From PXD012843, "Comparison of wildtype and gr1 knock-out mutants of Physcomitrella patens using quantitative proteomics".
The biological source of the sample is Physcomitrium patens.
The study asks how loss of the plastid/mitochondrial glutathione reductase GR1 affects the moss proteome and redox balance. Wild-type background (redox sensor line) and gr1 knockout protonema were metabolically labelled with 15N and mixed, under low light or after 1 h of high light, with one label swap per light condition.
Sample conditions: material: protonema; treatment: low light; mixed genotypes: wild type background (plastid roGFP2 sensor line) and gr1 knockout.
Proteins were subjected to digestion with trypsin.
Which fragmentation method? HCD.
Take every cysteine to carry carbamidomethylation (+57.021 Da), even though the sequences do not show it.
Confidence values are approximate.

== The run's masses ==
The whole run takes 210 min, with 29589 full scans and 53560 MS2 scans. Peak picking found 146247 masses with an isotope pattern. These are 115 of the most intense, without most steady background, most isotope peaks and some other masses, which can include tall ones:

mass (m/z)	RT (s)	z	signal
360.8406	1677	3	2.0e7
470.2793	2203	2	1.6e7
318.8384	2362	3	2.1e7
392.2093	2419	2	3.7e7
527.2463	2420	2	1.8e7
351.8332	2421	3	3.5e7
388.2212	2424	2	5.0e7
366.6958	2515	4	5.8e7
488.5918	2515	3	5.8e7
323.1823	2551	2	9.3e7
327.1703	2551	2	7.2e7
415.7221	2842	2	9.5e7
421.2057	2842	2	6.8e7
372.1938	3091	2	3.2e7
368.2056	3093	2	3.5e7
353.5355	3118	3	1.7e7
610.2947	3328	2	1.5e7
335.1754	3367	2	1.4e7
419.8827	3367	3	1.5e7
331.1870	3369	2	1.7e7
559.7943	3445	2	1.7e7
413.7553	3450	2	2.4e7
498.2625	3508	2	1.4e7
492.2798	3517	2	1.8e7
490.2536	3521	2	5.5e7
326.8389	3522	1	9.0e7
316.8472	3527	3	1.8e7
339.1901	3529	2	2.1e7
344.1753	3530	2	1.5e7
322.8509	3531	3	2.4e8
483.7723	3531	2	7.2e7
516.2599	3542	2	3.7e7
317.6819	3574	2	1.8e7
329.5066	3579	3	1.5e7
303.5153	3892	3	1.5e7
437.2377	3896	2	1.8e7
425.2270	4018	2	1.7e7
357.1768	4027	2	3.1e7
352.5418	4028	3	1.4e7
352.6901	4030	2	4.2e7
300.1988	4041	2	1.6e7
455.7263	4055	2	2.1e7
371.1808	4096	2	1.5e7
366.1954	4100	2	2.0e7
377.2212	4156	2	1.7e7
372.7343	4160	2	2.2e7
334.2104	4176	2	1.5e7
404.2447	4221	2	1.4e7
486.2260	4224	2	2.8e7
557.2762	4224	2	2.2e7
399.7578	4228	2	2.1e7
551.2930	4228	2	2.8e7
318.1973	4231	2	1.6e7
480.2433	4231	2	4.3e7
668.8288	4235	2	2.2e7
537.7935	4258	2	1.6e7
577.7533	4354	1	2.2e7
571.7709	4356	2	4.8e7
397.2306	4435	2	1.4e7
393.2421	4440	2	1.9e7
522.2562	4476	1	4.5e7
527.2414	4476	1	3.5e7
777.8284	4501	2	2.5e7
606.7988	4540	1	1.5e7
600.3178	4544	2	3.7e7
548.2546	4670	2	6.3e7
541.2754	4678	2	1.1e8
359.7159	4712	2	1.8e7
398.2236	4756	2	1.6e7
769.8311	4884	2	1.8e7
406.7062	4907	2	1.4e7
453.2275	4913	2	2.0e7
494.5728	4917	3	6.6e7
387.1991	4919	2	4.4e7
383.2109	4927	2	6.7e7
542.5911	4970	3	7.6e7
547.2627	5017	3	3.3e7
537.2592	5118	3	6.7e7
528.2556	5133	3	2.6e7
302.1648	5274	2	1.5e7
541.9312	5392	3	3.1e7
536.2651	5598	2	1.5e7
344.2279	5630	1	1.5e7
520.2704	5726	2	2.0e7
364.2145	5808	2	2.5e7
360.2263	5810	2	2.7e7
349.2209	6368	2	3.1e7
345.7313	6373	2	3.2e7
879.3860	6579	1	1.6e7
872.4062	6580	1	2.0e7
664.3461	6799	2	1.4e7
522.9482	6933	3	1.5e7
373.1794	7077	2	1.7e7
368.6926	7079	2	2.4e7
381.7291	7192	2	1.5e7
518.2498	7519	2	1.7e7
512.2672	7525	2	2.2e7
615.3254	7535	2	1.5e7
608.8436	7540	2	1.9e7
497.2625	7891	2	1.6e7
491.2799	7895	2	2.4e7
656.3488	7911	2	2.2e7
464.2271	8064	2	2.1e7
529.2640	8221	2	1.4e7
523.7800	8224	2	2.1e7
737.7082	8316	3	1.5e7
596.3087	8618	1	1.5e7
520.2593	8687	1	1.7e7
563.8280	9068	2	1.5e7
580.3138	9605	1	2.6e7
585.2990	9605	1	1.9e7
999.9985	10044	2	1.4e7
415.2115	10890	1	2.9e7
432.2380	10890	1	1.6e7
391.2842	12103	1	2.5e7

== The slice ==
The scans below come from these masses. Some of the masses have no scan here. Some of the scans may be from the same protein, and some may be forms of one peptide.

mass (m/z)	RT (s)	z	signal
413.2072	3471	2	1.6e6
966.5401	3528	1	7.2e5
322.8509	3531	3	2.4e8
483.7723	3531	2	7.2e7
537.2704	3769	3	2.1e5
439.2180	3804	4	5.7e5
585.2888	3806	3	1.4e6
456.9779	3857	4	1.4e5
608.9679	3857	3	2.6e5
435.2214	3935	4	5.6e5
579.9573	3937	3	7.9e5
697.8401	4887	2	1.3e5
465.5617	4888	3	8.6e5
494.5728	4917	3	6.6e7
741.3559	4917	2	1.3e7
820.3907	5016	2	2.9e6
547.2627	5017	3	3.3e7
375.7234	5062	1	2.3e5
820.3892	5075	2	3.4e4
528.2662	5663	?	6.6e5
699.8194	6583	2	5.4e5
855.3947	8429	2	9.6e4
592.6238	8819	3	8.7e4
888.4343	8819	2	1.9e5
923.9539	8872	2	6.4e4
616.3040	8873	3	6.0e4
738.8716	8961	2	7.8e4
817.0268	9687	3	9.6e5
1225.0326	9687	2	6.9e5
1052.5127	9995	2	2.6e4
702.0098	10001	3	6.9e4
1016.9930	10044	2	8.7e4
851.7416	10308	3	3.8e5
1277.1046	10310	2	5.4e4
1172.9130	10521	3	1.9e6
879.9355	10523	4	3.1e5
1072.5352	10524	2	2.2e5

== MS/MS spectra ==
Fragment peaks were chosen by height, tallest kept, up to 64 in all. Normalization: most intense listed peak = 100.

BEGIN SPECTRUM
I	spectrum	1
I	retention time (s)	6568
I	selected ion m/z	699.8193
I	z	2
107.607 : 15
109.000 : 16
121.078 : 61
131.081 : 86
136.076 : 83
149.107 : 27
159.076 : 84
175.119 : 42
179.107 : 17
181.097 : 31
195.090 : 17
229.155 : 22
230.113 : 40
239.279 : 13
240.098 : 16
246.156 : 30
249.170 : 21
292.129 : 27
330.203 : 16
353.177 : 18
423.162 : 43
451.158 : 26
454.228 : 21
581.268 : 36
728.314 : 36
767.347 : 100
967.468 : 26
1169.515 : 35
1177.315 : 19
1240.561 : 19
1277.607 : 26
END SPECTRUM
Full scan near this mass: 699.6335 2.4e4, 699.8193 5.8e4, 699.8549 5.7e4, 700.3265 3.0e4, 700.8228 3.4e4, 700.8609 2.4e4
Ions assigned: 175.119 y1 +R, 581.268 y5, 767.347 y6 +W, 967.468 y8 +SI, 1169.515 y10 +SD, 1240.561 y11 +A, 159.076 b2 +SA, 230.113 b3 +A, 131.081 a2, 292.129 internal YGA, 136.076 immonium Y
Call: SAASDSIWYGADR - 99%
Protein: a variant or close relative of Chlorophyll a-b binding protein, chloroplastic (PHYPADRAFT_124625, P20866)

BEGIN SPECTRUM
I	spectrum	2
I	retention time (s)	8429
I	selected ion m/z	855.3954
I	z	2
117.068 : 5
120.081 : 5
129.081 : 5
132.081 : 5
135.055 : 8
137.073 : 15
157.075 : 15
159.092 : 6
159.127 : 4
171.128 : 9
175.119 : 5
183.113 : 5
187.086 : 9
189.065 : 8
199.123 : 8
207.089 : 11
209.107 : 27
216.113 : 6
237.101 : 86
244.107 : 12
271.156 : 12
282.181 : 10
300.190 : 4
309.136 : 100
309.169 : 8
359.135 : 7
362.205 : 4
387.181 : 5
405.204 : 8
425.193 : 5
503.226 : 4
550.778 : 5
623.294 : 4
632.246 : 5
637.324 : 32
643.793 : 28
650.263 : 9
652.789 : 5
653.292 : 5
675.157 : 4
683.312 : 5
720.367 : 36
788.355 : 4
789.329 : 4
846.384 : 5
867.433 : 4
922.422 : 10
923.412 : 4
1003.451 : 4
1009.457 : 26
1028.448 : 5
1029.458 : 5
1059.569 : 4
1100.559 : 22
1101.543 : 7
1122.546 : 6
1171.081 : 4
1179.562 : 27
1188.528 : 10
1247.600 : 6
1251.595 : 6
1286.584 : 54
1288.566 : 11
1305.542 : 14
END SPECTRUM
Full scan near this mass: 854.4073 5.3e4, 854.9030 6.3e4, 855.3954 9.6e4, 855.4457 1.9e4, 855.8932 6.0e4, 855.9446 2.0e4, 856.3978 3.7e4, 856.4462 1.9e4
Ions assigned: 175.119 y1 +R, 720.367 y6, 922.422 y8 +SD, 1009.457 y9 +S, 1122.546 y10 +L, 1179.562 y11 +G, 244.107 b2 +GW, 359.135 b3 +D, 788.355 b8, 683.312 b7-H2O, 216.113 a2, 846.384 precursor-H2O^2, 120.081 immonium F, 159.092 immonium W
Call: GWDTAGLSSDPETFAR - 99%
Protein: Chlorophyll a-b binding protein, chloroplastic (PHYPADRAFT_124625, P20866)

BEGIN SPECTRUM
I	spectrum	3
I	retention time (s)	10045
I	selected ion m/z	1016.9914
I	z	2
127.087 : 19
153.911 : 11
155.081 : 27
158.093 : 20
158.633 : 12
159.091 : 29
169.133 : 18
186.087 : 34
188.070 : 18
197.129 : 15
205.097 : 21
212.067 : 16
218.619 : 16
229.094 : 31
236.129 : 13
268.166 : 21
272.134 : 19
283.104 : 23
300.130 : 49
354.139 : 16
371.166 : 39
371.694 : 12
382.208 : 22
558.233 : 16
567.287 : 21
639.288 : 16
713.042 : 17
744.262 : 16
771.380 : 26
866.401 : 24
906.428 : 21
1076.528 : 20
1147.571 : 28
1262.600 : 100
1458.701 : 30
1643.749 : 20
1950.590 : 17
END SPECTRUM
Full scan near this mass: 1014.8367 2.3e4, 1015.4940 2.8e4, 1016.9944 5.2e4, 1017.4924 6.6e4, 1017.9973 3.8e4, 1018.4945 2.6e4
Ions assigned: 205.097 y1 +W, 771.380 y7, 155.081 b2 +GP, 268.166 b3 +L, 1076.528 b10, 1147.571 b11 +A, 1262.600 b12 +D, 1458.701 b14 +PV, 558.233 y5-NH3, 906.428 b18-NH3^2, 127.087 a2, 158.093 internal AN-CO, 169.133 internal PV-CO, 186.087 internal AN, 197.129 internal PV, 229.094 internal NN, 300.130 internal ANN, 371.166 internal ANNA, 382.208 internal PVAN, 567.287 internal PVANNA, 159.091 immonium W
Call: GPLENLSDHLADPVANNAW - 90%
Protein: a variant or close relative of Chlorophyll a-b binding protein, chloroplastic (PHYPADRAFT_124625, P20866)

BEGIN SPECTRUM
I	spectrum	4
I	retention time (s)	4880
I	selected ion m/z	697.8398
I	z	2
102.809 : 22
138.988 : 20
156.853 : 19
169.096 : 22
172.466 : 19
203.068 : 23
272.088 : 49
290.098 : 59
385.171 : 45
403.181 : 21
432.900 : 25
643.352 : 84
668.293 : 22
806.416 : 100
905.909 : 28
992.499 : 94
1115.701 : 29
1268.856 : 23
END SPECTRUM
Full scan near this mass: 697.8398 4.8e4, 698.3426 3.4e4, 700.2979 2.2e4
Ions assigned: 643.352 y6, 806.416 y7 +Y, 992.499 y8 +W, 203.068 b2 +SD, 290.098 b3 +S, 403.181 b4 +I, 272.088 b3-H2O, 385.171 b4-H2O
Call: SDSIWYGADRPK - 90%
Protein: Chlorophyll a-b binding protein, chloroplastic (PHYPADRAFT_124625, P20866)

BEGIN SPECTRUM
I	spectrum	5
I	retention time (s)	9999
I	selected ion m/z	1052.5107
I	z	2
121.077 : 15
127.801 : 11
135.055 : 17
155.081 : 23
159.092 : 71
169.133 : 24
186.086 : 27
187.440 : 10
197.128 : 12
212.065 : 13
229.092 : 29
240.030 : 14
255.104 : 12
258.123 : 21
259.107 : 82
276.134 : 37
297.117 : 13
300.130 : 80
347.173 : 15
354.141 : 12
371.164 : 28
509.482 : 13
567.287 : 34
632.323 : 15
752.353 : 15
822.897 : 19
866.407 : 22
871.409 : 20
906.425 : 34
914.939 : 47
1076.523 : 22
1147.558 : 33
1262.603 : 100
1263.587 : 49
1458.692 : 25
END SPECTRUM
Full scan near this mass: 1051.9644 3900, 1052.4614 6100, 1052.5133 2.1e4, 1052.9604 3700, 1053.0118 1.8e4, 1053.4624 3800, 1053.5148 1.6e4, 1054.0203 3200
Compared with scan 3, the neutral mass is about 71.04 Da heavier. The peaks in common include scan 3's b2, b10, b11 and b12. Shifted by that mass: that scan's y1 to 276.134 (y2 here).
Ions assigned: 276.134 y2 +WA, 347.173 y3 +A, 155.081 b2 +GP, 1076.523 b10, 1147.558 b11 +A, 1262.603 b12 +D, 914.939 b18^2, 258.123 y2-H2O, 906.425 b18-NH3^2, 300.130 internal ANN, 371.164 internal ANNA, 567.287 internal PVANNA, 159.092 immonium W
Call: GPLENLSDHLADPVANNAWA - 90%
Protein: a variant or close relative of Chlorophyll a-b binding protein, chloroplastic (PHYPADRAFT_124625, P20866)

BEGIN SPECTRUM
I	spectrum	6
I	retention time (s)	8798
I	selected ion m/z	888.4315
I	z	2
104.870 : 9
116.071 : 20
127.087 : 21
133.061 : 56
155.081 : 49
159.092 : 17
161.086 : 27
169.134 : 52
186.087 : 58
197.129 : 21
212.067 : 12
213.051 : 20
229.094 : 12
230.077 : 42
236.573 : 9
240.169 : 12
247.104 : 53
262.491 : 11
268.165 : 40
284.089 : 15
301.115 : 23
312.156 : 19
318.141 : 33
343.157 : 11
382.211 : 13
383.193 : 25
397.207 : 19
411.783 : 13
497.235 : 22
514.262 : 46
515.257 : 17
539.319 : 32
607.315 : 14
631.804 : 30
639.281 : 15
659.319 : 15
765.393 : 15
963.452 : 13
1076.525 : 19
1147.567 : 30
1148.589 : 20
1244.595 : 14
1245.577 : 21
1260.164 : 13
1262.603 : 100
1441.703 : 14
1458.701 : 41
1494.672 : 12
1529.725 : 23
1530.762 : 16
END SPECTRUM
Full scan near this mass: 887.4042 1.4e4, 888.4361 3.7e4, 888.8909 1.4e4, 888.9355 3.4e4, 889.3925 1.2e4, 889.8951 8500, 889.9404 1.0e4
Relative to scan 3, the neutral mass is about 257.12 Da lighter. Recurring here: that scan's b2, b3, b11 and b12. Moved by the same mass: that scan's y7 to 514.262 (y5 here).
Ions assigned: 133.061 y1 +N, 247.104 y2 +N, 318.141 y3 +A, 514.262 y5 +PV, 155.081 b2 +GP, 268.165 b3 +L, 397.207 b4 +E, 963.452 b9, 1147.567 b11 +LA, 1262.603 b12 +D, 631.804 b12^2, 229.094 y2-H2O, 230.077 y2-NH3, 301.115 y3-NH3, 497.235 y5-NH3, 1244.595 b12-H2O, 1245.577 b12-NH3, 1441.703 b14-NH3, 127.087 a2, 240.169 a3, 169.134 internal PV-CO, 186.087 internal AN, 197.129 internal PV, 312.156 internal DPV, 382.211 internal PVAN, 383.193 internal ADPV
Call: GPLENLSDHLADPVANN - 99%
Protein: a variant or close relative of Chlorophyll a-b binding protein, chloroplastic (PHYPADRAFT_124625, P20866)

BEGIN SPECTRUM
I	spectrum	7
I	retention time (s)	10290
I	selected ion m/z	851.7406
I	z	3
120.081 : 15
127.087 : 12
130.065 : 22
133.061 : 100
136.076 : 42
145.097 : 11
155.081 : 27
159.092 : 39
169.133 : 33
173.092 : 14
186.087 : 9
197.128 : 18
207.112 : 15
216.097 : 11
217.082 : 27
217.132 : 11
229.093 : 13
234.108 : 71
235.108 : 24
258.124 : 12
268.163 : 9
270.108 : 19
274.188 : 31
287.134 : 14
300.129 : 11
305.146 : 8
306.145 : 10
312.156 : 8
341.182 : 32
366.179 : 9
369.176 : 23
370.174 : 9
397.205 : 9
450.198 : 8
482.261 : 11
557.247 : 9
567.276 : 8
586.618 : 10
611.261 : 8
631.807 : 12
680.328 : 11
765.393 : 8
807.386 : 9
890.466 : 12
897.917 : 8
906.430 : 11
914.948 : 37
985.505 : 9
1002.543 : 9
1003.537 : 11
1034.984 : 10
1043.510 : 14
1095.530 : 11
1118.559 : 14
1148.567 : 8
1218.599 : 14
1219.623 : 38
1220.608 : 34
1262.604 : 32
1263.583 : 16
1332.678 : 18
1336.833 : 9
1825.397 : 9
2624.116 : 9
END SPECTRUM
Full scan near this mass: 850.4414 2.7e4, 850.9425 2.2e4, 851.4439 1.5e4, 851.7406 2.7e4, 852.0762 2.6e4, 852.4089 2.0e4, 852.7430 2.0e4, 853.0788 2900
Compared with scan 5, the neutral mass is about 449.19 Da heavier. Shared peaks include that scan's b2, b12 and b18^2.
Ions assigned: 133.061 y1 +N, 234.108 y2 +T, 305.146 y3 +A, 155.081 b2 +GP, 268.163 b3 +L, 397.205 b4 +E, 1262.604 b12, 631.807 b12^2, 680.328 b13^2 +P, 765.393 b15^2 +VA, 914.948 b18^2 +NNA, 1043.510 b20^2 +WA, 216.097 y2-H2O, 217.082 y2-NH3, 287.134 y3-H2O, 450.198 y4-H2O, 906.430 b18-NH3^2, 1034.984 b20-NH3^2, 127.087 a2, 145.097 internal AT-CO, 169.133 internal PV-CO, 173.092 internal AT, 186.087 internal AN, 197.128 internal PV, 207.112 internal AY-CO, 229.093 internal NN, 235.108 internal AY, 258.124 internal AW, 300.129 internal ANN, 306.145 internal AYA, 312.156 internal DPV, 366.179 internal DHL, 136.076 immonium Y, 159.092 immonium W
Call: GPLENLSDHLADPVANNAWAYATN - 90%
Protein: a variant or close relative of Chlorophyll a-b binding protein, chloroplastic (PHYPADRAFT_124625, P20866)

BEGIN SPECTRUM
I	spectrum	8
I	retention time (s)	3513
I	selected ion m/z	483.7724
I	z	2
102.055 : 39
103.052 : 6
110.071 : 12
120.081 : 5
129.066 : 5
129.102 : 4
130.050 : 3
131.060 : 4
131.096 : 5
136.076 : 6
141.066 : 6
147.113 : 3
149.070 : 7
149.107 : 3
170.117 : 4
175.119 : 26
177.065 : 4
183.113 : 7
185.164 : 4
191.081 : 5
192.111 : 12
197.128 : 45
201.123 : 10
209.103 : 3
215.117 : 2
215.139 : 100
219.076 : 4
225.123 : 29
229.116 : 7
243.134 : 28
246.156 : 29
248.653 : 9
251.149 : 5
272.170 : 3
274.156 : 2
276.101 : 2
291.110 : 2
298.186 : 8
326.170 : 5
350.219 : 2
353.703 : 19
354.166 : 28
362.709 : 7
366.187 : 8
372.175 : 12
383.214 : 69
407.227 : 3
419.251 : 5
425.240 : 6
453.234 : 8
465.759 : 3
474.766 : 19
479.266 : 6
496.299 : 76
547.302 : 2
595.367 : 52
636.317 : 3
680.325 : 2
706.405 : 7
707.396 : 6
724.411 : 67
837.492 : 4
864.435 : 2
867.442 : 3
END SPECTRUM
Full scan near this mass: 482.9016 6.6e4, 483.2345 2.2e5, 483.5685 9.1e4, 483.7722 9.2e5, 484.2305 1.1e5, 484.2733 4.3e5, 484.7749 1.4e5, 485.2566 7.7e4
Ions assigned: 175.119 y1 +R, 246.156 y2 +A, 383.214 y3 +H, 496.299 y4 +I, 248.653 y4^2, 595.367 y5 +V, 298.186 y5^2, 724.411 y6 +E, 362.709 y6^2, 837.492 y7 +L, 419.251 y7^2, 243.134 b2 +EL, 372.175 b3 +E, 366.187 y3-NH3, 706.405 y6-H2O, 353.703 y6-H2O^2, 225.123 b2-H2O, 354.166 b3-H2O, 453.234 b4-H2O, 102.055 a1, 215.139 a2, 474.766 precursor-H2O^2, 201.123 internal EV-CO, 209.103 internal HA, 229.116 internal EV, 251.149 internal IH, 350.219 internal VIH, 110.071 immonium H
Call: ELEVIHAR - 99%
Protein: Chlorophyll a-b binding protein, chloroplastic (PHYPADRAFT_124625, P20866)

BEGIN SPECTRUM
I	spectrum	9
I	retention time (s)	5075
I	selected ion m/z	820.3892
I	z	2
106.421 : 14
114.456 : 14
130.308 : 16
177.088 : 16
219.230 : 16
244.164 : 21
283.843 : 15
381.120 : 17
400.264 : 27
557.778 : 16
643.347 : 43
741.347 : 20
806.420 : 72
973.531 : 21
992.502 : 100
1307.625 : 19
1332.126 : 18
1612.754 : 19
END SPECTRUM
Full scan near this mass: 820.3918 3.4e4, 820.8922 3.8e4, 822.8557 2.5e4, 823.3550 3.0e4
Against scan 4, the neutral mass is about 245.10 Da heavier. Recurring here: scan 4's y6, y7 and y8.
Ions assigned: 244.164 y2 +PK, 400.264 y3 +R, 643.347 y6 +GAD, 806.420 y7 +Y, 992.502 y8 +W, 1307.625 y11 +DSI, 741.347 y13^2 +SS
Call: ASSSDSIWYGADRPK - 99%
Protein: a variant or close relative of Chlorophyll a-b binding protein, chloroplastic (PHYPADRAFT_124625, P20866)

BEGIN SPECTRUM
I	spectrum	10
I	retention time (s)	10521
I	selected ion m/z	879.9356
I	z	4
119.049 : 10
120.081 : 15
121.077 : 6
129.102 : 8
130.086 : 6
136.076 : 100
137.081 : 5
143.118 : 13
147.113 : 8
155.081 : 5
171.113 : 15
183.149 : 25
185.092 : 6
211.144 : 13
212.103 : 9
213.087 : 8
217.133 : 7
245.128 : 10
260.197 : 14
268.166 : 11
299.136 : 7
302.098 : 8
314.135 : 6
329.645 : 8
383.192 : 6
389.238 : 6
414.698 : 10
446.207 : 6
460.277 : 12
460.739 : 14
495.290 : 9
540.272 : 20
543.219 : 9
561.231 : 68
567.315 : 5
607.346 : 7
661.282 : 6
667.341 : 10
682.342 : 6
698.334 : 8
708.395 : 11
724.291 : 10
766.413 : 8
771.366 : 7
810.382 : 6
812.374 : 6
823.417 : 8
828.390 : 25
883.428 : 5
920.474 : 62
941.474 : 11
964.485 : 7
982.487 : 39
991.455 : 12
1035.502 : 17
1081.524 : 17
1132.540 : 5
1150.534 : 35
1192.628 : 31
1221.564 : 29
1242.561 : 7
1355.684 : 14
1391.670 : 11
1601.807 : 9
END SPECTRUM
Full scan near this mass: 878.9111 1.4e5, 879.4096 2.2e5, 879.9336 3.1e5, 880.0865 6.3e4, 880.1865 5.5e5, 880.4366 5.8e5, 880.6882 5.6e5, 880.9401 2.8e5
Ions assigned: 147.113 y1 +K, 260.197 y2 +L, 389.238 y3 +E, 460.277 y4 +A, 607.346 y5 +F, 708.395 y6 +T, 823.417 y7 +D, 920.474 y8 +P, 460.739 y8^2, 1035.502 y9 +D, 1150.534 y10 +D, 1221.564 y11 +A, 1391.670 y13 +GL, 1601.807 y15 +PL, 1081.524 y21^2, 171.113 b2 +VA, 495.290 b6, 667.341 b8 +GD, 766.413 b9 +V, 982.487 b11 +TD, 1192.628 b13 +PI, 1355.684 b14 +Y, 129.102 y1-H2O, 130.086 y1-NH3, 964.485 b11-H2O, 143.118 a2, 155.081 internal GP, 183.149 internal PL-CO, 185.092 internal DP-CO, 211.144 internal PL, 212.103 internal GGP, 213.087 internal DP, 268.166 internal GPL, 299.136 internal PGGS, 302.098 internal ADD, 314.135 internal TDP, 383.192 internal PLGD, 446.207 internal PGGSF, 561.231 internal PGGSFD, 567.315 internal PLGLAD, 661.282 internal PDTFAE, 120.081 immonium F, 136.076 immonium Y, 137.081 immonium Y 13C
Call: VAGGPLGDVTDPIYPGGSFDPLGLADDPDTFAELK - 99%
Protein: a variant or close relative of Chlorophyll a-b binding protein, chloroplastic (PHYPADRAFT_124625, P20866)

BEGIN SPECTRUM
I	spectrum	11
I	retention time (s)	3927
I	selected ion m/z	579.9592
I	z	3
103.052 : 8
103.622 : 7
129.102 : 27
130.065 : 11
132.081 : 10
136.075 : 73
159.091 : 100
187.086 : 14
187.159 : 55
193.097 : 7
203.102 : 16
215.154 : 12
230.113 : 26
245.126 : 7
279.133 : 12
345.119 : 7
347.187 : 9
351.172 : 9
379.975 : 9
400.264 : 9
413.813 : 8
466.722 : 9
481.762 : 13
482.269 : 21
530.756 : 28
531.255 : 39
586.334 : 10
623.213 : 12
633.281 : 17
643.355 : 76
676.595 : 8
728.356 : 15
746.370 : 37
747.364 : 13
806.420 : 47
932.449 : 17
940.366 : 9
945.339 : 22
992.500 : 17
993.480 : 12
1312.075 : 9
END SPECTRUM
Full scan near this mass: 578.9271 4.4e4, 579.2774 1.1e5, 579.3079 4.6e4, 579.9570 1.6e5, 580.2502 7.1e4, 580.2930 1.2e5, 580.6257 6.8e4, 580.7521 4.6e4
Against scan 4, this peptide measures about 343.19 Da heavier. The peaks in common include scan 4's y6, y7 and y8. Moved by the same mass: scan 4's b3 to 633.281 (b7 here), b4 to 746.370 (b8 here).
Ions assigned: 400.264 y3 +RPK, 586.334 y5 +AD, 643.355 y6 +G, 806.420 y7 +Y, 992.500 y8 +W, 633.281 b7, 746.370 b8 +I, 932.449 b9 +W, 466.722 b9^2, 129.102 y1-H2O, 728.356 b8-H2O, 136.075 immonium Y, 159.091 immonium W
Call: KSAGSDSIWYGADRPK - 90%
Protein: Chlorophyll a-b binding protein, chloroplastic (PHYPADRAFT_124625, P20866)

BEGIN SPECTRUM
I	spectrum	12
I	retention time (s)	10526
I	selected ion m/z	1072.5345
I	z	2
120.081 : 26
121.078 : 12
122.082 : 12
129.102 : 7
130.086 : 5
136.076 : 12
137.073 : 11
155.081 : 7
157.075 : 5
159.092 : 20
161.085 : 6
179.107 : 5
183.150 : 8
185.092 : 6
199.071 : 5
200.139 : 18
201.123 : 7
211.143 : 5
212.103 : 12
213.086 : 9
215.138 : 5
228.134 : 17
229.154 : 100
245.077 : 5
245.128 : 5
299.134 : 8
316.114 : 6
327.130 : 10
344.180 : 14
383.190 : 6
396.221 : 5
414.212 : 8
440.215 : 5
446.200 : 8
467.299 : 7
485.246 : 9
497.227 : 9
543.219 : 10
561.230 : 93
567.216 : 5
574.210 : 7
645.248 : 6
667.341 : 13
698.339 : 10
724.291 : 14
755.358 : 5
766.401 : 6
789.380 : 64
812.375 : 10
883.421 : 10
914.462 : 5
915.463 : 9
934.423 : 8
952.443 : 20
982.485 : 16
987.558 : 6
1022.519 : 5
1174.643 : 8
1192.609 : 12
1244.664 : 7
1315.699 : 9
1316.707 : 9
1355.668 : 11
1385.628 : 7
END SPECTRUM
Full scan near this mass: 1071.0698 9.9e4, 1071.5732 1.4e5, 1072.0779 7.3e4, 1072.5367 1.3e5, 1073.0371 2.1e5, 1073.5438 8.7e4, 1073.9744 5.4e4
Relative to scan 10, this peptide measures about 1372.66 Da lighter. The two peak together, so the shorter may have broken off the longer in the ion source. Shared peaks include that scan's b8, b9, b11, b13 and b14. Shifted by that mass: that scan's y15 to 229.154 (y2 here).
Ions assigned: 229.154 y2 +PL, 344.180 y3 +D, 789.380 y8, 952.443 y9 +Y, 228.134 b3 +VAG, 667.341 b8, 766.401 b9 +V, 982.485 b11 +TD, 1192.609 b13 +PI, 1355.668 b14 +Y, 211.143 y2-H2O, 934.423 y9-H2O, 200.139 a3, 155.081 internal GP, 185.092 internal DP-CO, 201.123 internal VT, 212.103 internal GGP, 213.086 internal DP, 299.134 internal PGGS, 383.190 internal PLGD, 446.200 internal PGGSF, 561.230 internal PGGSFD, 120.081 immonium F, 136.076 immonium Y
Call: VAGGPLGDVTDPIYPGGSFDPL - 90%
Protein: a variant or close relative of Chlorophyll a-b binding protein, chloroplastic (PHYPADRAFT_124625, P20866)

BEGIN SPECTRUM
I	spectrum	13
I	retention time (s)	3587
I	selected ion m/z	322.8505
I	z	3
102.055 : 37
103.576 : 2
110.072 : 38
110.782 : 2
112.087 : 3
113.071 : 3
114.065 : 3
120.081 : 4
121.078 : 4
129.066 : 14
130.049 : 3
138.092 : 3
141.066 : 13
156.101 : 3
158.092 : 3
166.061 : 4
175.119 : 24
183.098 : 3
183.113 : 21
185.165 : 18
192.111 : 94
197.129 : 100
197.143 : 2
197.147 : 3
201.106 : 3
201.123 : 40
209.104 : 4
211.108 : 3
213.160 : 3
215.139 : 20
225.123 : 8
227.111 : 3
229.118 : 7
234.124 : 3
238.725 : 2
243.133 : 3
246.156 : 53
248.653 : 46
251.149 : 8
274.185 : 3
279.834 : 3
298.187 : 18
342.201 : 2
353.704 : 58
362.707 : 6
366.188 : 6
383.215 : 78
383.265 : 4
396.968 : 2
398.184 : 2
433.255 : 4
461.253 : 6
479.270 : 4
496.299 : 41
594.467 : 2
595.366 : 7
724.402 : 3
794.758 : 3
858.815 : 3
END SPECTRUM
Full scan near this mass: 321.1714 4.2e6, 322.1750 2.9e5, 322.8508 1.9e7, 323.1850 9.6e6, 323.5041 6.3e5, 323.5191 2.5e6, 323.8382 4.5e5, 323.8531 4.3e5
The same neutral mass as scan 8, at another charge. Recurring here: that scan's y1, y2, y3, y4, y4^2, y5, y5^2 and y6^2.
Ions assigned: 175.119 y1 +R, 246.156 y2 +A, 383.215 y3 +H, 192.111 y3^2, 496.299 y4 +I, 248.653 y4^2, 595.366 y5 +V, 298.187 y5^2, 362.707 y6^2 +E, 279.834 y7^3 +L, 243.133 b2 +EL, 158.092 y1-NH3, 366.188 y3-NH3, 479.270 y4-NH3, 353.704 y6-H2O^2, 225.123 b2-H2O, 102.055 a1, 215.139 a2, 185.165 internal VI-CO, 201.123 internal EV-CO, 209.104 internal HA, 211.108 internal EV-H2O, 213.160 internal VI, 229.118 internal EV, 251.149 internal IH, 342.201 internal LEV, 110.072 immonium H, 112.087 immonium R-NH3
Call: ELEVIHAR - 99%
Protein: Chlorophyll a-b binding protein, chloroplastic (PHYPADRAFT_124625, P20866)

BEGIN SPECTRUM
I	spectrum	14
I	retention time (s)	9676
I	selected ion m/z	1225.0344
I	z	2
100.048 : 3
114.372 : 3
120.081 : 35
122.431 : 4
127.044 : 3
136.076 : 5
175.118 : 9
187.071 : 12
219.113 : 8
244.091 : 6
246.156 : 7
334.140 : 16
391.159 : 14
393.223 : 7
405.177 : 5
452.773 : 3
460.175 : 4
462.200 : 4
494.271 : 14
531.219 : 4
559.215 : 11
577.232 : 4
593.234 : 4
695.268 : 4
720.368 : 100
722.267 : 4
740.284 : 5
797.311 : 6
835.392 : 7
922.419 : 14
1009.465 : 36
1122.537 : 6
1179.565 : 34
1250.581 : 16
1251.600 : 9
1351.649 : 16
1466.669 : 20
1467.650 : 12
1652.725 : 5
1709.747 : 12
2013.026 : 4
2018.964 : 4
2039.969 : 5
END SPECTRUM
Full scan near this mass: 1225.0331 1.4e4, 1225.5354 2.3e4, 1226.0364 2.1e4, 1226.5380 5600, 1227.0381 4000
Relative to scan 2, the neutral mass is about 739.28 Da heavier. Recurring here: that scan's y1, y6, y8, y9, y10 and y11.
Ions assigned: 175.118 y1 +R, 246.156 y2 +A, 393.223 y3 +F, 494.271 y4 +T, 720.368 y6 +PE, 835.392 y7 +D, 922.419 y8 +S, 1009.465 y9 +S, 1122.537 y10 +L, 1179.565 y11 +G, 1250.581 y12 +A, 1351.649 y13 +T, 1466.669 y14 +D, 1652.725 y15 +W, 1709.747 y16 +G, 187.071 b2 +GE, 334.140 b3 +F, 405.177 b4 +A, 462.200 b5 +G, 577.232 b6 +D, 740.284 b7 +Y, 797.311 b8 +G, 559.215 b6-H2O, 722.267 b7-H2O, 219.113 internal FA, 244.091 internal AGD, 391.159 internal FAGD, 120.081 immonium F, 136.076 immonium Y
Call: GEFAGDYGWDTAGLSSDPETFAR - 99%
Protein: Chlorophyll a-b binding protein, chloroplastic (PHYPADRAFT_124625, P20866)

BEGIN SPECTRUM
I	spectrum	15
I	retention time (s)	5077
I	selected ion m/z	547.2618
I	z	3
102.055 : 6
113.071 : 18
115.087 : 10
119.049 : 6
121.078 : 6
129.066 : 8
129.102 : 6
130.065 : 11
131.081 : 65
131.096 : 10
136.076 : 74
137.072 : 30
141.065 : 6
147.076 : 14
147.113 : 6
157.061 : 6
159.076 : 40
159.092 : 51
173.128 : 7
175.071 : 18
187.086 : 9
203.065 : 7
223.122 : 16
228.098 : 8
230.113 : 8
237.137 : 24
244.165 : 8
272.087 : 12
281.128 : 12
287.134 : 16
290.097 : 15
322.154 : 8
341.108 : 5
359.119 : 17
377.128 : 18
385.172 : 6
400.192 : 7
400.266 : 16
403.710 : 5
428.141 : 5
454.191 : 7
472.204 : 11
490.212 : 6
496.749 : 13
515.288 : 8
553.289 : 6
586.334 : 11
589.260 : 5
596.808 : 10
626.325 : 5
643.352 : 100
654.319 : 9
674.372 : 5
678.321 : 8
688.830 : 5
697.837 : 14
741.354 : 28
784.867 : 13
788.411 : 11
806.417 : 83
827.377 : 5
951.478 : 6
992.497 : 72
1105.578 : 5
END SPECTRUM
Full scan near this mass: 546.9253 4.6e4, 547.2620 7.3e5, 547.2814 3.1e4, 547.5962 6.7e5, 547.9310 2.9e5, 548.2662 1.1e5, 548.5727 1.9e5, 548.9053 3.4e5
The same neutral mass as scan 9, at another charge and at about the same time. Recurring here: scan 9's y2, y3, y6, y7, y8 and y13^2.
Ions assigned: 147.113 y1 +K, 244.165 y2 +P, 400.266 y3 +R, 515.288 y4 +D, 586.334 y5 +A, 643.352 y6 +G, 806.417 y7 +Y, 403.710 y7^2, 992.497 y8 +W, 496.749 y8^2, 1105.578 y9 +I, 553.289 y9^2, 596.808 y10^2 +S, 654.319 y11^2 +D, 697.837 y12^2 +S, 741.354 y13^2 +S, 784.867 y14^2 +S, 159.076 b2 +AS, 129.102 y1-H2O, 626.325 y6-NH3, 788.411 y7-H2O, 688.830 y12-H2O^2, 141.065 b2-H2O, 228.098 b3-H2O, 131.081 a2, 129.066 internal GA, 147.076 internal SS-CO, 157.061 internal SS-H2O, 175.071 internal SS, 203.065 internal SD, 272.087 internal SSD-H2O, 290.097 internal SSD, 377.128 internal SSSD, 400.192 internal GADR, 136.076 immonium Y, 159.092 immonium W
Call: ASSSDSIWYGADRPK - 99%
Protein: a variant or close relative of Chlorophyll a-b binding protein, chloroplastic (PHYPADRAFT_124625, P20866)

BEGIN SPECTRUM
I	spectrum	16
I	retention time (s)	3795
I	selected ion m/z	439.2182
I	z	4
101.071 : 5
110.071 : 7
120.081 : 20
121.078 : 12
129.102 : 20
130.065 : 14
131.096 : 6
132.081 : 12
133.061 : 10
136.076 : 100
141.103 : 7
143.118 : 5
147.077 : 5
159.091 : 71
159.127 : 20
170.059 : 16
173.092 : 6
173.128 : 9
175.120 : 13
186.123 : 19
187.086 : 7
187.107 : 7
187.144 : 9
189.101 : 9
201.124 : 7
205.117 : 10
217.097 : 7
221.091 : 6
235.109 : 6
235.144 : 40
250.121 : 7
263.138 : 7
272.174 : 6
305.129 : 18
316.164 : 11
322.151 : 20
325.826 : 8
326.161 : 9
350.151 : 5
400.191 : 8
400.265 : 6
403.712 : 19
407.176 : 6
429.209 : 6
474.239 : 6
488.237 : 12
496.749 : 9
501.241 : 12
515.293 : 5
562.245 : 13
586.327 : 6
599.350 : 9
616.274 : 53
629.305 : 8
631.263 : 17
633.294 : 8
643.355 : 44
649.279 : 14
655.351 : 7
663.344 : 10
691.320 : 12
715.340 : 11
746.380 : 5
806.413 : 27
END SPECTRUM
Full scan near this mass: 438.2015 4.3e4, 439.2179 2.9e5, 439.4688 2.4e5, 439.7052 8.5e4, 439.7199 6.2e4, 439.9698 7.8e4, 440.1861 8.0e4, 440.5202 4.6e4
Compared with scan 4, the neutral mass is about 359.18 Da heavier. Recurring here: that scan's y6 and y7. Moved by the same mass: scan 4's b2 to 562.245 (b6 here), b3 to 649.279 (b7 here).
Ions assigned: 400.265 y3 +RPK, 515.293 y4 +D, 586.327 y5 +A, 643.355 y6 +G, 806.413 y7 +Y, 403.712 y7^2, 496.749 y8^2 +W, 562.245 b6, 649.279 b7 +S, 129.102 y1-H2O, 488.237 y8-NH3^2, 429.209 b5-H2O, 631.263 b7-H2O, 400.191 internal GADR, 136.076 immonium Y, 159.091 immonium W
Call: KSSGSDSIWYGADRPK - 99%
Protein: a variant or close relative of Chlorophyll a-b binding protein, chloroplastic (PHYPADRAFT_124625, P20866)

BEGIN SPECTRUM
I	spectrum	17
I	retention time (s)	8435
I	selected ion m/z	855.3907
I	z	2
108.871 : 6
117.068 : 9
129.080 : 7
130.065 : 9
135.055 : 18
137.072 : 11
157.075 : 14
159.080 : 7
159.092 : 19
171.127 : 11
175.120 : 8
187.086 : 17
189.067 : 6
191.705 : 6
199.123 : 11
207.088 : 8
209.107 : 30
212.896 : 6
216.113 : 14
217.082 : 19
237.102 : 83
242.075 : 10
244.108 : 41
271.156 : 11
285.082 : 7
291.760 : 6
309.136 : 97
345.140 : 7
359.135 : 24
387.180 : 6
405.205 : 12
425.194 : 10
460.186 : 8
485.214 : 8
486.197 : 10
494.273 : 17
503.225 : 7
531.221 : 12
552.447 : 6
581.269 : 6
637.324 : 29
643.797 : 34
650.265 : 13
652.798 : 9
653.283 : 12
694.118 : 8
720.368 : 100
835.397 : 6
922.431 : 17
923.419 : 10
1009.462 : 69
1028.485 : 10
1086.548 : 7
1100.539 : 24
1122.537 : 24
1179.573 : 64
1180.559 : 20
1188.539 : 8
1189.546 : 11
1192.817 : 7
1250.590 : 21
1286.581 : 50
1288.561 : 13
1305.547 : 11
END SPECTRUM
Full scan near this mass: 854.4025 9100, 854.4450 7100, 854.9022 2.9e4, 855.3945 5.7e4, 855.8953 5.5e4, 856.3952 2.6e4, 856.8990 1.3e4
Same precursor as scan 2 and at about the same time. Recurring here: that scan's b2, b3, y1, y6, y8, y9, y10 and y11.
Ions assigned: 175.120 y1 +R, 494.273 y4 +TFA, 720.368 y6 +PE, 835.397 y7 +D, 922.431 y8 +S, 1009.462 y9 +S, 1122.537 y10 +L, 1179.573 y11 +G, 1250.590 y12 +A, 244.108 b2 +GW, 359.135 b3 +D, 460.186 b4 +T, 531.221 b5 +A, 216.113 a2, 503.225 a5, 345.140 internal DTAG, 159.092 immonium W
Call: GWDTAGLSSDPETFAR - 99%
Protein: Chlorophyll a-b binding protein, chloroplastic (PHYPADRAFT_124625, P20866)

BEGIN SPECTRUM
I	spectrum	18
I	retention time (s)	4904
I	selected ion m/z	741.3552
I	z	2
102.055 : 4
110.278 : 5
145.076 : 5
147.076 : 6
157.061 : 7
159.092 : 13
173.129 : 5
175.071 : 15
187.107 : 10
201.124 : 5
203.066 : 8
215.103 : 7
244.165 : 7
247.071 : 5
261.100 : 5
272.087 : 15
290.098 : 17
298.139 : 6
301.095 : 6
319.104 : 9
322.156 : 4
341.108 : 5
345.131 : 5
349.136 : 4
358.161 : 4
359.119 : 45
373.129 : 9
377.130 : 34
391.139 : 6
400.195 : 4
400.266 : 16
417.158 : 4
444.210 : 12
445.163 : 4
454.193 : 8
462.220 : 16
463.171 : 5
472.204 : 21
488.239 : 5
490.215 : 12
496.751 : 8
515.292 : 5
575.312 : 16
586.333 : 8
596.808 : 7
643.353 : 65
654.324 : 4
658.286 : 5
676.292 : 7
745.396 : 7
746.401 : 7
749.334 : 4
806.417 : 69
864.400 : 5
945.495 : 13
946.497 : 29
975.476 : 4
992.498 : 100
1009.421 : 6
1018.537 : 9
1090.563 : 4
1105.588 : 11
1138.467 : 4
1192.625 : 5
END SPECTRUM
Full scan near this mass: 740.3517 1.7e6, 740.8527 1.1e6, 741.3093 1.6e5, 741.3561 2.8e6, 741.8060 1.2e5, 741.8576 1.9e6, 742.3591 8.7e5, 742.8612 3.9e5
Compared with scan 4, the neutral mass is about 87.03 Da heavier. Shared peaks include scan 4's y6, y7 and y8. Moved by the same mass: scan 4's b2 to 290.098 (b3 here), b3 to 377.130 (b4 here), b4 to 490.215 (b5 here).
Ions assigned: 244.165 y2 +PK, 400.266 y3 +R, 515.292 y4 +D, 586.333 y5 +A, 643.353 y6 +G, 806.417 y7 +Y, 992.498 y8 +W, 496.751 y8^2, 1105.588 y9 +I, 1192.625 y10 +S, 596.808 y10^2, 654.324 y11^2 +D, 175.071 b2 +SS, 290.098 b3 +D, 377.130 b4 +S, 490.215 b5 +I, 676.292 b6 +W, 975.476 y8-NH3, 488.239 y8-NH3^2, 157.061 b2-H2O, 272.087 b3-H2O, 359.119 b4-H2O, 472.204 b5-H2O, 658.286 b6-H2O, 147.076 a2, 349.136 a4, 462.220 a5, 173.129 internal SI-CO, 201.124 internal SI, 203.066 internal SD, 400.195 internal GADR, 159.092 immonium W
Call: SSDSIWYGADRPK - 99%
Protein: a variant or close relative of Chlorophyll a-b binding protein, chloroplastic (PHYPADRAFT_124625, P20866)

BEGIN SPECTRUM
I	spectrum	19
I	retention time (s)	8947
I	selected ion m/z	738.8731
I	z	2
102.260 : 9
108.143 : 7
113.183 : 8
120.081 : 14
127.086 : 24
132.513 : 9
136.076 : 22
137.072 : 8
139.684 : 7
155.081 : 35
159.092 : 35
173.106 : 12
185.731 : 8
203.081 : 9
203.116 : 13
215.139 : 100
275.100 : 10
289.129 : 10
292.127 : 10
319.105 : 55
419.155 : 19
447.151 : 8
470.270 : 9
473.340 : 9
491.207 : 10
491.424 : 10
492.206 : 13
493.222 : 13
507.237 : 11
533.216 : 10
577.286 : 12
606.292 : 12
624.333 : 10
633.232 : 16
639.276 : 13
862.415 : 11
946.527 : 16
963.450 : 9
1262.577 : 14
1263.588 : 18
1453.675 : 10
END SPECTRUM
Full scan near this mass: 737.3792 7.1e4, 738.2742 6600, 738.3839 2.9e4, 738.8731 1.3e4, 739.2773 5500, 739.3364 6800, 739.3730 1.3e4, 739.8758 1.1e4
Against scan 6, the neutral mass is about 299.12 Da lighter. The peaks in common include that scan's b2 and b9. Shifted by that mass: that scan's y5 to 215.139 (y2 here).
Ions assigned: 215.139 y2 +PV, 155.081 b2 +GP, 624.333 b6, 963.450 b9 +SDH, 137.072 b2-H2O, 127.086 a2
Call: GPLENLSDHLADPV - 75%
Protein: a variant or close relative of Chlorophyll a-b binding protein, chloroplastic (PHYPADRAFT_124625, P20866), if the peptide is right

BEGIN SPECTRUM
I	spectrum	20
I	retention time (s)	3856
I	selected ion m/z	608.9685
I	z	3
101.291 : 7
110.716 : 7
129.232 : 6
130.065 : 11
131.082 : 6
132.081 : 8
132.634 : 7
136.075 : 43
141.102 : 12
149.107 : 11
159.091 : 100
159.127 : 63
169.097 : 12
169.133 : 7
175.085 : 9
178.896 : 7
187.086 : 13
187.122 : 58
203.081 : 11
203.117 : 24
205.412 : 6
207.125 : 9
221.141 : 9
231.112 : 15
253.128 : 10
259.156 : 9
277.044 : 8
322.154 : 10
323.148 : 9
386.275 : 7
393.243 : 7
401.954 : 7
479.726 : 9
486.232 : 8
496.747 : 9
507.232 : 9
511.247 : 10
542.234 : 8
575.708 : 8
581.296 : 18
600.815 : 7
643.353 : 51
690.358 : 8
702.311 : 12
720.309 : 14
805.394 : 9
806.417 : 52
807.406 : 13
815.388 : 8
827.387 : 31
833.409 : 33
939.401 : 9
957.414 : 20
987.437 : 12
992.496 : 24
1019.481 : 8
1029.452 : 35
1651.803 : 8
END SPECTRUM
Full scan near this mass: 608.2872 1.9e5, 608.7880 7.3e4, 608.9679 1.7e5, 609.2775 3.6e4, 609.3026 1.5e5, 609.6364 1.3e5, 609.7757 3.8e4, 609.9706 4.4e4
Compared with scan 11, this peptide measures about 87.03 Da heavier. Shared peaks include that scan's y6, y7 and y8. Moved by the same mass: scan 11's b7 to 720.309 (b8 here), b8 to 833.409 (b9 here), b9 to 1019.481 (b10 here).
Ions assigned: 643.353 y6, 806.417 y7 +Y, 992.496 y8 +W, 496.747 y8^2, 805.394 y15^2, 720.309 b8, 833.409 b9 +I, 1019.481 b10 +W, 702.311 b8-H2O, 815.388 b9-H2O, 136.075 immonium Y, 159.091 immonium W
Call: SKSAGSDSIWYGADRPK - 90%
Protein: Chlorophyll a-b binding protein, chloroplastic (PHYPADRAFT_124625, P20866)

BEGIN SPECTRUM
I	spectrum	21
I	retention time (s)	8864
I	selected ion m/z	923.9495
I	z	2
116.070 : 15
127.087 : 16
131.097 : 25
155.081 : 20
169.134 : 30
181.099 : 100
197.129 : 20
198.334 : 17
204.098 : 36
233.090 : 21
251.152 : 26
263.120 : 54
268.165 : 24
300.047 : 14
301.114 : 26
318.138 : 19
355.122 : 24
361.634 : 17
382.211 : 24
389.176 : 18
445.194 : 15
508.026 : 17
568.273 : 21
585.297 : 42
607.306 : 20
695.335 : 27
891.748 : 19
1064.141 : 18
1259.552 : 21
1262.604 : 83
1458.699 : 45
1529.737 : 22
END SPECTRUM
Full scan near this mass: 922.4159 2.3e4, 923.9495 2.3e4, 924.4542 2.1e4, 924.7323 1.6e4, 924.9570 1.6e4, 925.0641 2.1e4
Compared with scan 6, this peptide measures about 71.04 Da heavier. Recurring here: that scan's b2, b3 and b12. Moved by the same mass: that scan's y1 to 204.098 (y2 here), y2 to 318.138 (y3 here), y3 to 389.176 (y4 here), y5 to 585.297 (y6 here).
Ions assigned: 204.098 y2 +NA, 318.138 y3 +N, 389.176 y4 +A, 585.297 y6 +PV, 155.081 b2 +GP, 268.165 b3 +L, 1262.604 b12, 1458.699 b14 +PV, 1529.737 b15 +A, 301.114 y3-NH3, 568.273 y6-NH3, 607.306 b6-NH3, 127.087 a2, 169.134 internal PV-CO, 197.129 internal PV
Call: GPLENLSDHLADPVANNA - 90%
Protein: a variant or close relative of Chlorophyll a-b binding protein, chloroplastic (PHYPADRAFT_124625, P20866)

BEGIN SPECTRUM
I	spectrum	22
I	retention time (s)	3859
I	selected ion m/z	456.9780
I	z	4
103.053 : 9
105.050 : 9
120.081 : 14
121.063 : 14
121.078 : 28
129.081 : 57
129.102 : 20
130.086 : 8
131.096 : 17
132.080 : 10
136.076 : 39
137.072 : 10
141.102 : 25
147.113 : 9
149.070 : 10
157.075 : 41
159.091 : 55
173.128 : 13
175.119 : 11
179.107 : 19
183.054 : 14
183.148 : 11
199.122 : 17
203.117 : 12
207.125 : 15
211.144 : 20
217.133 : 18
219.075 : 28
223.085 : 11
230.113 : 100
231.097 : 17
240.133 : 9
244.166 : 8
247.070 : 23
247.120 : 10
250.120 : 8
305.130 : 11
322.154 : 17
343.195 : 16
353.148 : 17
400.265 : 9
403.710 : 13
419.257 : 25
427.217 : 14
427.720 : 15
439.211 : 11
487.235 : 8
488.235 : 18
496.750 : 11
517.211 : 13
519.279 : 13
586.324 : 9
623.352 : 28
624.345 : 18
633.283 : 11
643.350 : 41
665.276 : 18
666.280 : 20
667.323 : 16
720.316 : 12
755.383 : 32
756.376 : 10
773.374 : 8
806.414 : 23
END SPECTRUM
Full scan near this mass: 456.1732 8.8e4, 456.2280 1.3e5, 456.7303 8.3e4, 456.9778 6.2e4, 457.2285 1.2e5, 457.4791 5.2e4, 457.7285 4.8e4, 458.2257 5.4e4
Same neutral mass as scan 20, at another charge and at about the same time. Recurring here: that scan's b8, y6, y7 and y8^2.
Ions assigned: 147.113 y1 +K, 244.166 y2 +P, 400.265 y3 +R, 586.324 y5 +AD, 643.350 y6 +G, 806.414 y7 +Y, 403.710 y7^2, 496.750 y8^2 +W, 633.283 b7, 720.316 b8 +S, 129.102 y1-H2O, 130.086 y1-NH3, 488.235 y8-NH3^2, 136.076 immonium Y, 159.091 immonium W
Call: SKSAGSDSIWYGADRPK - 99%
Protein: Chlorophyll a-b binding protein, chloroplastic (PHYPADRAFT_124625, P20866)

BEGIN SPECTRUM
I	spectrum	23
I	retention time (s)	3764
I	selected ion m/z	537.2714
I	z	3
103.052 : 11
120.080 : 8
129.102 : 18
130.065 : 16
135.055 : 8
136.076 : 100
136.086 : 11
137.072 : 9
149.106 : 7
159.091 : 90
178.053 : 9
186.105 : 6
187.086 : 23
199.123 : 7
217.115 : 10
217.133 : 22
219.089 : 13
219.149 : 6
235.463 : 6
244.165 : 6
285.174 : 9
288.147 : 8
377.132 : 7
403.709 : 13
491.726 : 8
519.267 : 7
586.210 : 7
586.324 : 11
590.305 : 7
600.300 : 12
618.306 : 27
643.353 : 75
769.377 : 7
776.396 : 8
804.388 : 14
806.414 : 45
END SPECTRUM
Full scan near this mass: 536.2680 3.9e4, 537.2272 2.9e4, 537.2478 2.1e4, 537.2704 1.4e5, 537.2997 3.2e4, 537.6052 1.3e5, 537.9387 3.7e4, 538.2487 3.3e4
Relative to scan 18, the neutral mass is about 128.10 Da heavier. Recurring here: that scan's y2, y5, y6 and y7. Shifted by that mass: scan 18's b5 to 618.306 (b6 here), b6 to 804.388 (b7 here).
Ions assigned: 244.165 y2 +PK, 586.324 y5 +ADR, 643.353 y6 +G, 806.414 y7 +Y, 403.709 y7^2, 618.306 b6, 804.388 b7 +W, 129.102 y1-H2O, 600.300 b6-H2O, 776.396 a7, 377.132 internal SSDS, 136.076 immonium Y, 159.091 immonium W
Call: KSSDSIWYGADRPK - 90%
Protein: a variant or close relative of Chlorophyll a-b binding protein, chloroplastic (PHYPADRAFT_124625, P20866)

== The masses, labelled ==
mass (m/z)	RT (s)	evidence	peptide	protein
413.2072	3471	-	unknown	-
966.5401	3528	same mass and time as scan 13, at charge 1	ELEVIHAR	PHYPADRAFT_124625
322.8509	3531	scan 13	ELEVIHAR	PHYPADRAFT_124625
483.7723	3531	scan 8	ELEVIHAR	PHYPADRAFT_124625
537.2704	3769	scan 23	KSSDSIWYGADRPK	a variant or close relative of PHYPADRAFT_124625
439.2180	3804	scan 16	KSSGSDSIWYGADRPK	a variant or close relative of PHYPADRAFT_124625
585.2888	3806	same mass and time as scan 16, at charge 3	KSSGSDSIWYGADRPK	a variant or close relative of PHYPADRAFT_124625
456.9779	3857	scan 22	SKSAGSDSIWYGADRPK	PHYPADRAFT_124625
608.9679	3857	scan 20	SKSAGSDSIWYGADRPK	PHYPADRAFT_124625
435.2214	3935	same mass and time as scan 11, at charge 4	KSAGSDSIWYGADRPK	PHYPADRAFT_124625
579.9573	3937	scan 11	KSAGSDSIWYGADRPK	PHYPADRAFT_124625
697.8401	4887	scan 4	SDSIWYGADRPK	PHYPADRAFT_124625
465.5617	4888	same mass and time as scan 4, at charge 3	SDSIWYGADRPK	PHYPADRAFT_124625
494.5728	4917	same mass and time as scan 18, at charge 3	SSDSIWYGADRPK	a variant or close relative of PHYPADRAFT_124625
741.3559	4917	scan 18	SSDSIWYGADRPK	a variant or close relative of PHYPADRAFT_124625
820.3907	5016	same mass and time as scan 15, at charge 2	ASSSDSIWYGADRPK	a variant or close relative of PHYPADRAFT_124625
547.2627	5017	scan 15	ASSSDSIWYGADRPK	a variant or close relative of PHYPADRAFT_124625
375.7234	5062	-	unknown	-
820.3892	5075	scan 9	ASSSDSIWYGADRPK	a variant or close relative of PHYPADRAFT_124625
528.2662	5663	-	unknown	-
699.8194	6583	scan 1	SAASDSIWYGADR	a variant or close relative of PHYPADRAFT_124625
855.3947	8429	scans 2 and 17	GWDTAGLSSDPETFAR	PHYPADRAFT_124625
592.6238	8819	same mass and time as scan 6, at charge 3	GPLENLSDHLADPVANN	a variant or close relative of PHYPADRAFT_124625
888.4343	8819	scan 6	GPLENLSDHLADPVANN	a variant or close relative of PHYPADRAFT_124625
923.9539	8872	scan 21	GPLENLSDHLADPVANNA	a variant or close relative of PHYPADRAFT_124625
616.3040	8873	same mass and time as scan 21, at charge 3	GPLENLSDHLADPVANNA	a variant or close relative of PHYPADRAFT_124625
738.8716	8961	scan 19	GPLENLSDHLADPV (uncertain)	a variant or close relative of PHYPADRAFT_124625, if the peptide is right
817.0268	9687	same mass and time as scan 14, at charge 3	GEFAGDYGWDTAGLSSDPETFAR	PHYPADRAFT_124625
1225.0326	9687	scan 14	GEFAGDYGWDTAGLSSDPETFAR	PHYPADRAFT_124625
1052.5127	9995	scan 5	GPLENLSDHLADPVANNAWA	a variant or close relative of PHYPADRAFT_124625
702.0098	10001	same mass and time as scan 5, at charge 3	GPLENLSDHLADPVANNAWA	a variant or close relative of PHYPADRAFT_124625
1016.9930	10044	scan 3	GPLENLSDHLADPVANNAW	a variant or close relative of PHYPADRAFT_124625
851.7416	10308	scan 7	GPLENLSDHLADPVANNAWAYATN	a variant or close relative of PHYPADRAFT_124625
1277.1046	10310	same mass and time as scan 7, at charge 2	GPLENLSDHLADPVANNAWAYATN	a variant or close relative of PHYPADRAFT_124625
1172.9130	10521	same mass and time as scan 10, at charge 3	VAGGPLGDVTDPIYPGGSFDPLGLADDPDTFAELK	a variant or close relative of PHYPADRAFT_124625
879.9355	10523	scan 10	VAGGPLGDVTDPIYPGGSFDPLGLADDPDTFAELK	a variant or close relative of PHYPADRAFT_124625
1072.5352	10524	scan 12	VAGGPLGDVTDPIYPGGSFDPL	a variant or close relative of PHYPADRAFT_124625

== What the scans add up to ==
- Scans 1, 2, 3, 4, 5, 6, 7, 8, 9, 10, 11, 12, 13, 14, 15, 16, 17, 18, 20, 21, 22 and 23: 18 peptides of Chlorophyll a-b binding protein, chloroplastic (PHYPADRAFT_124625, P20866) or of its close relatives. Scan 19 may belong here too.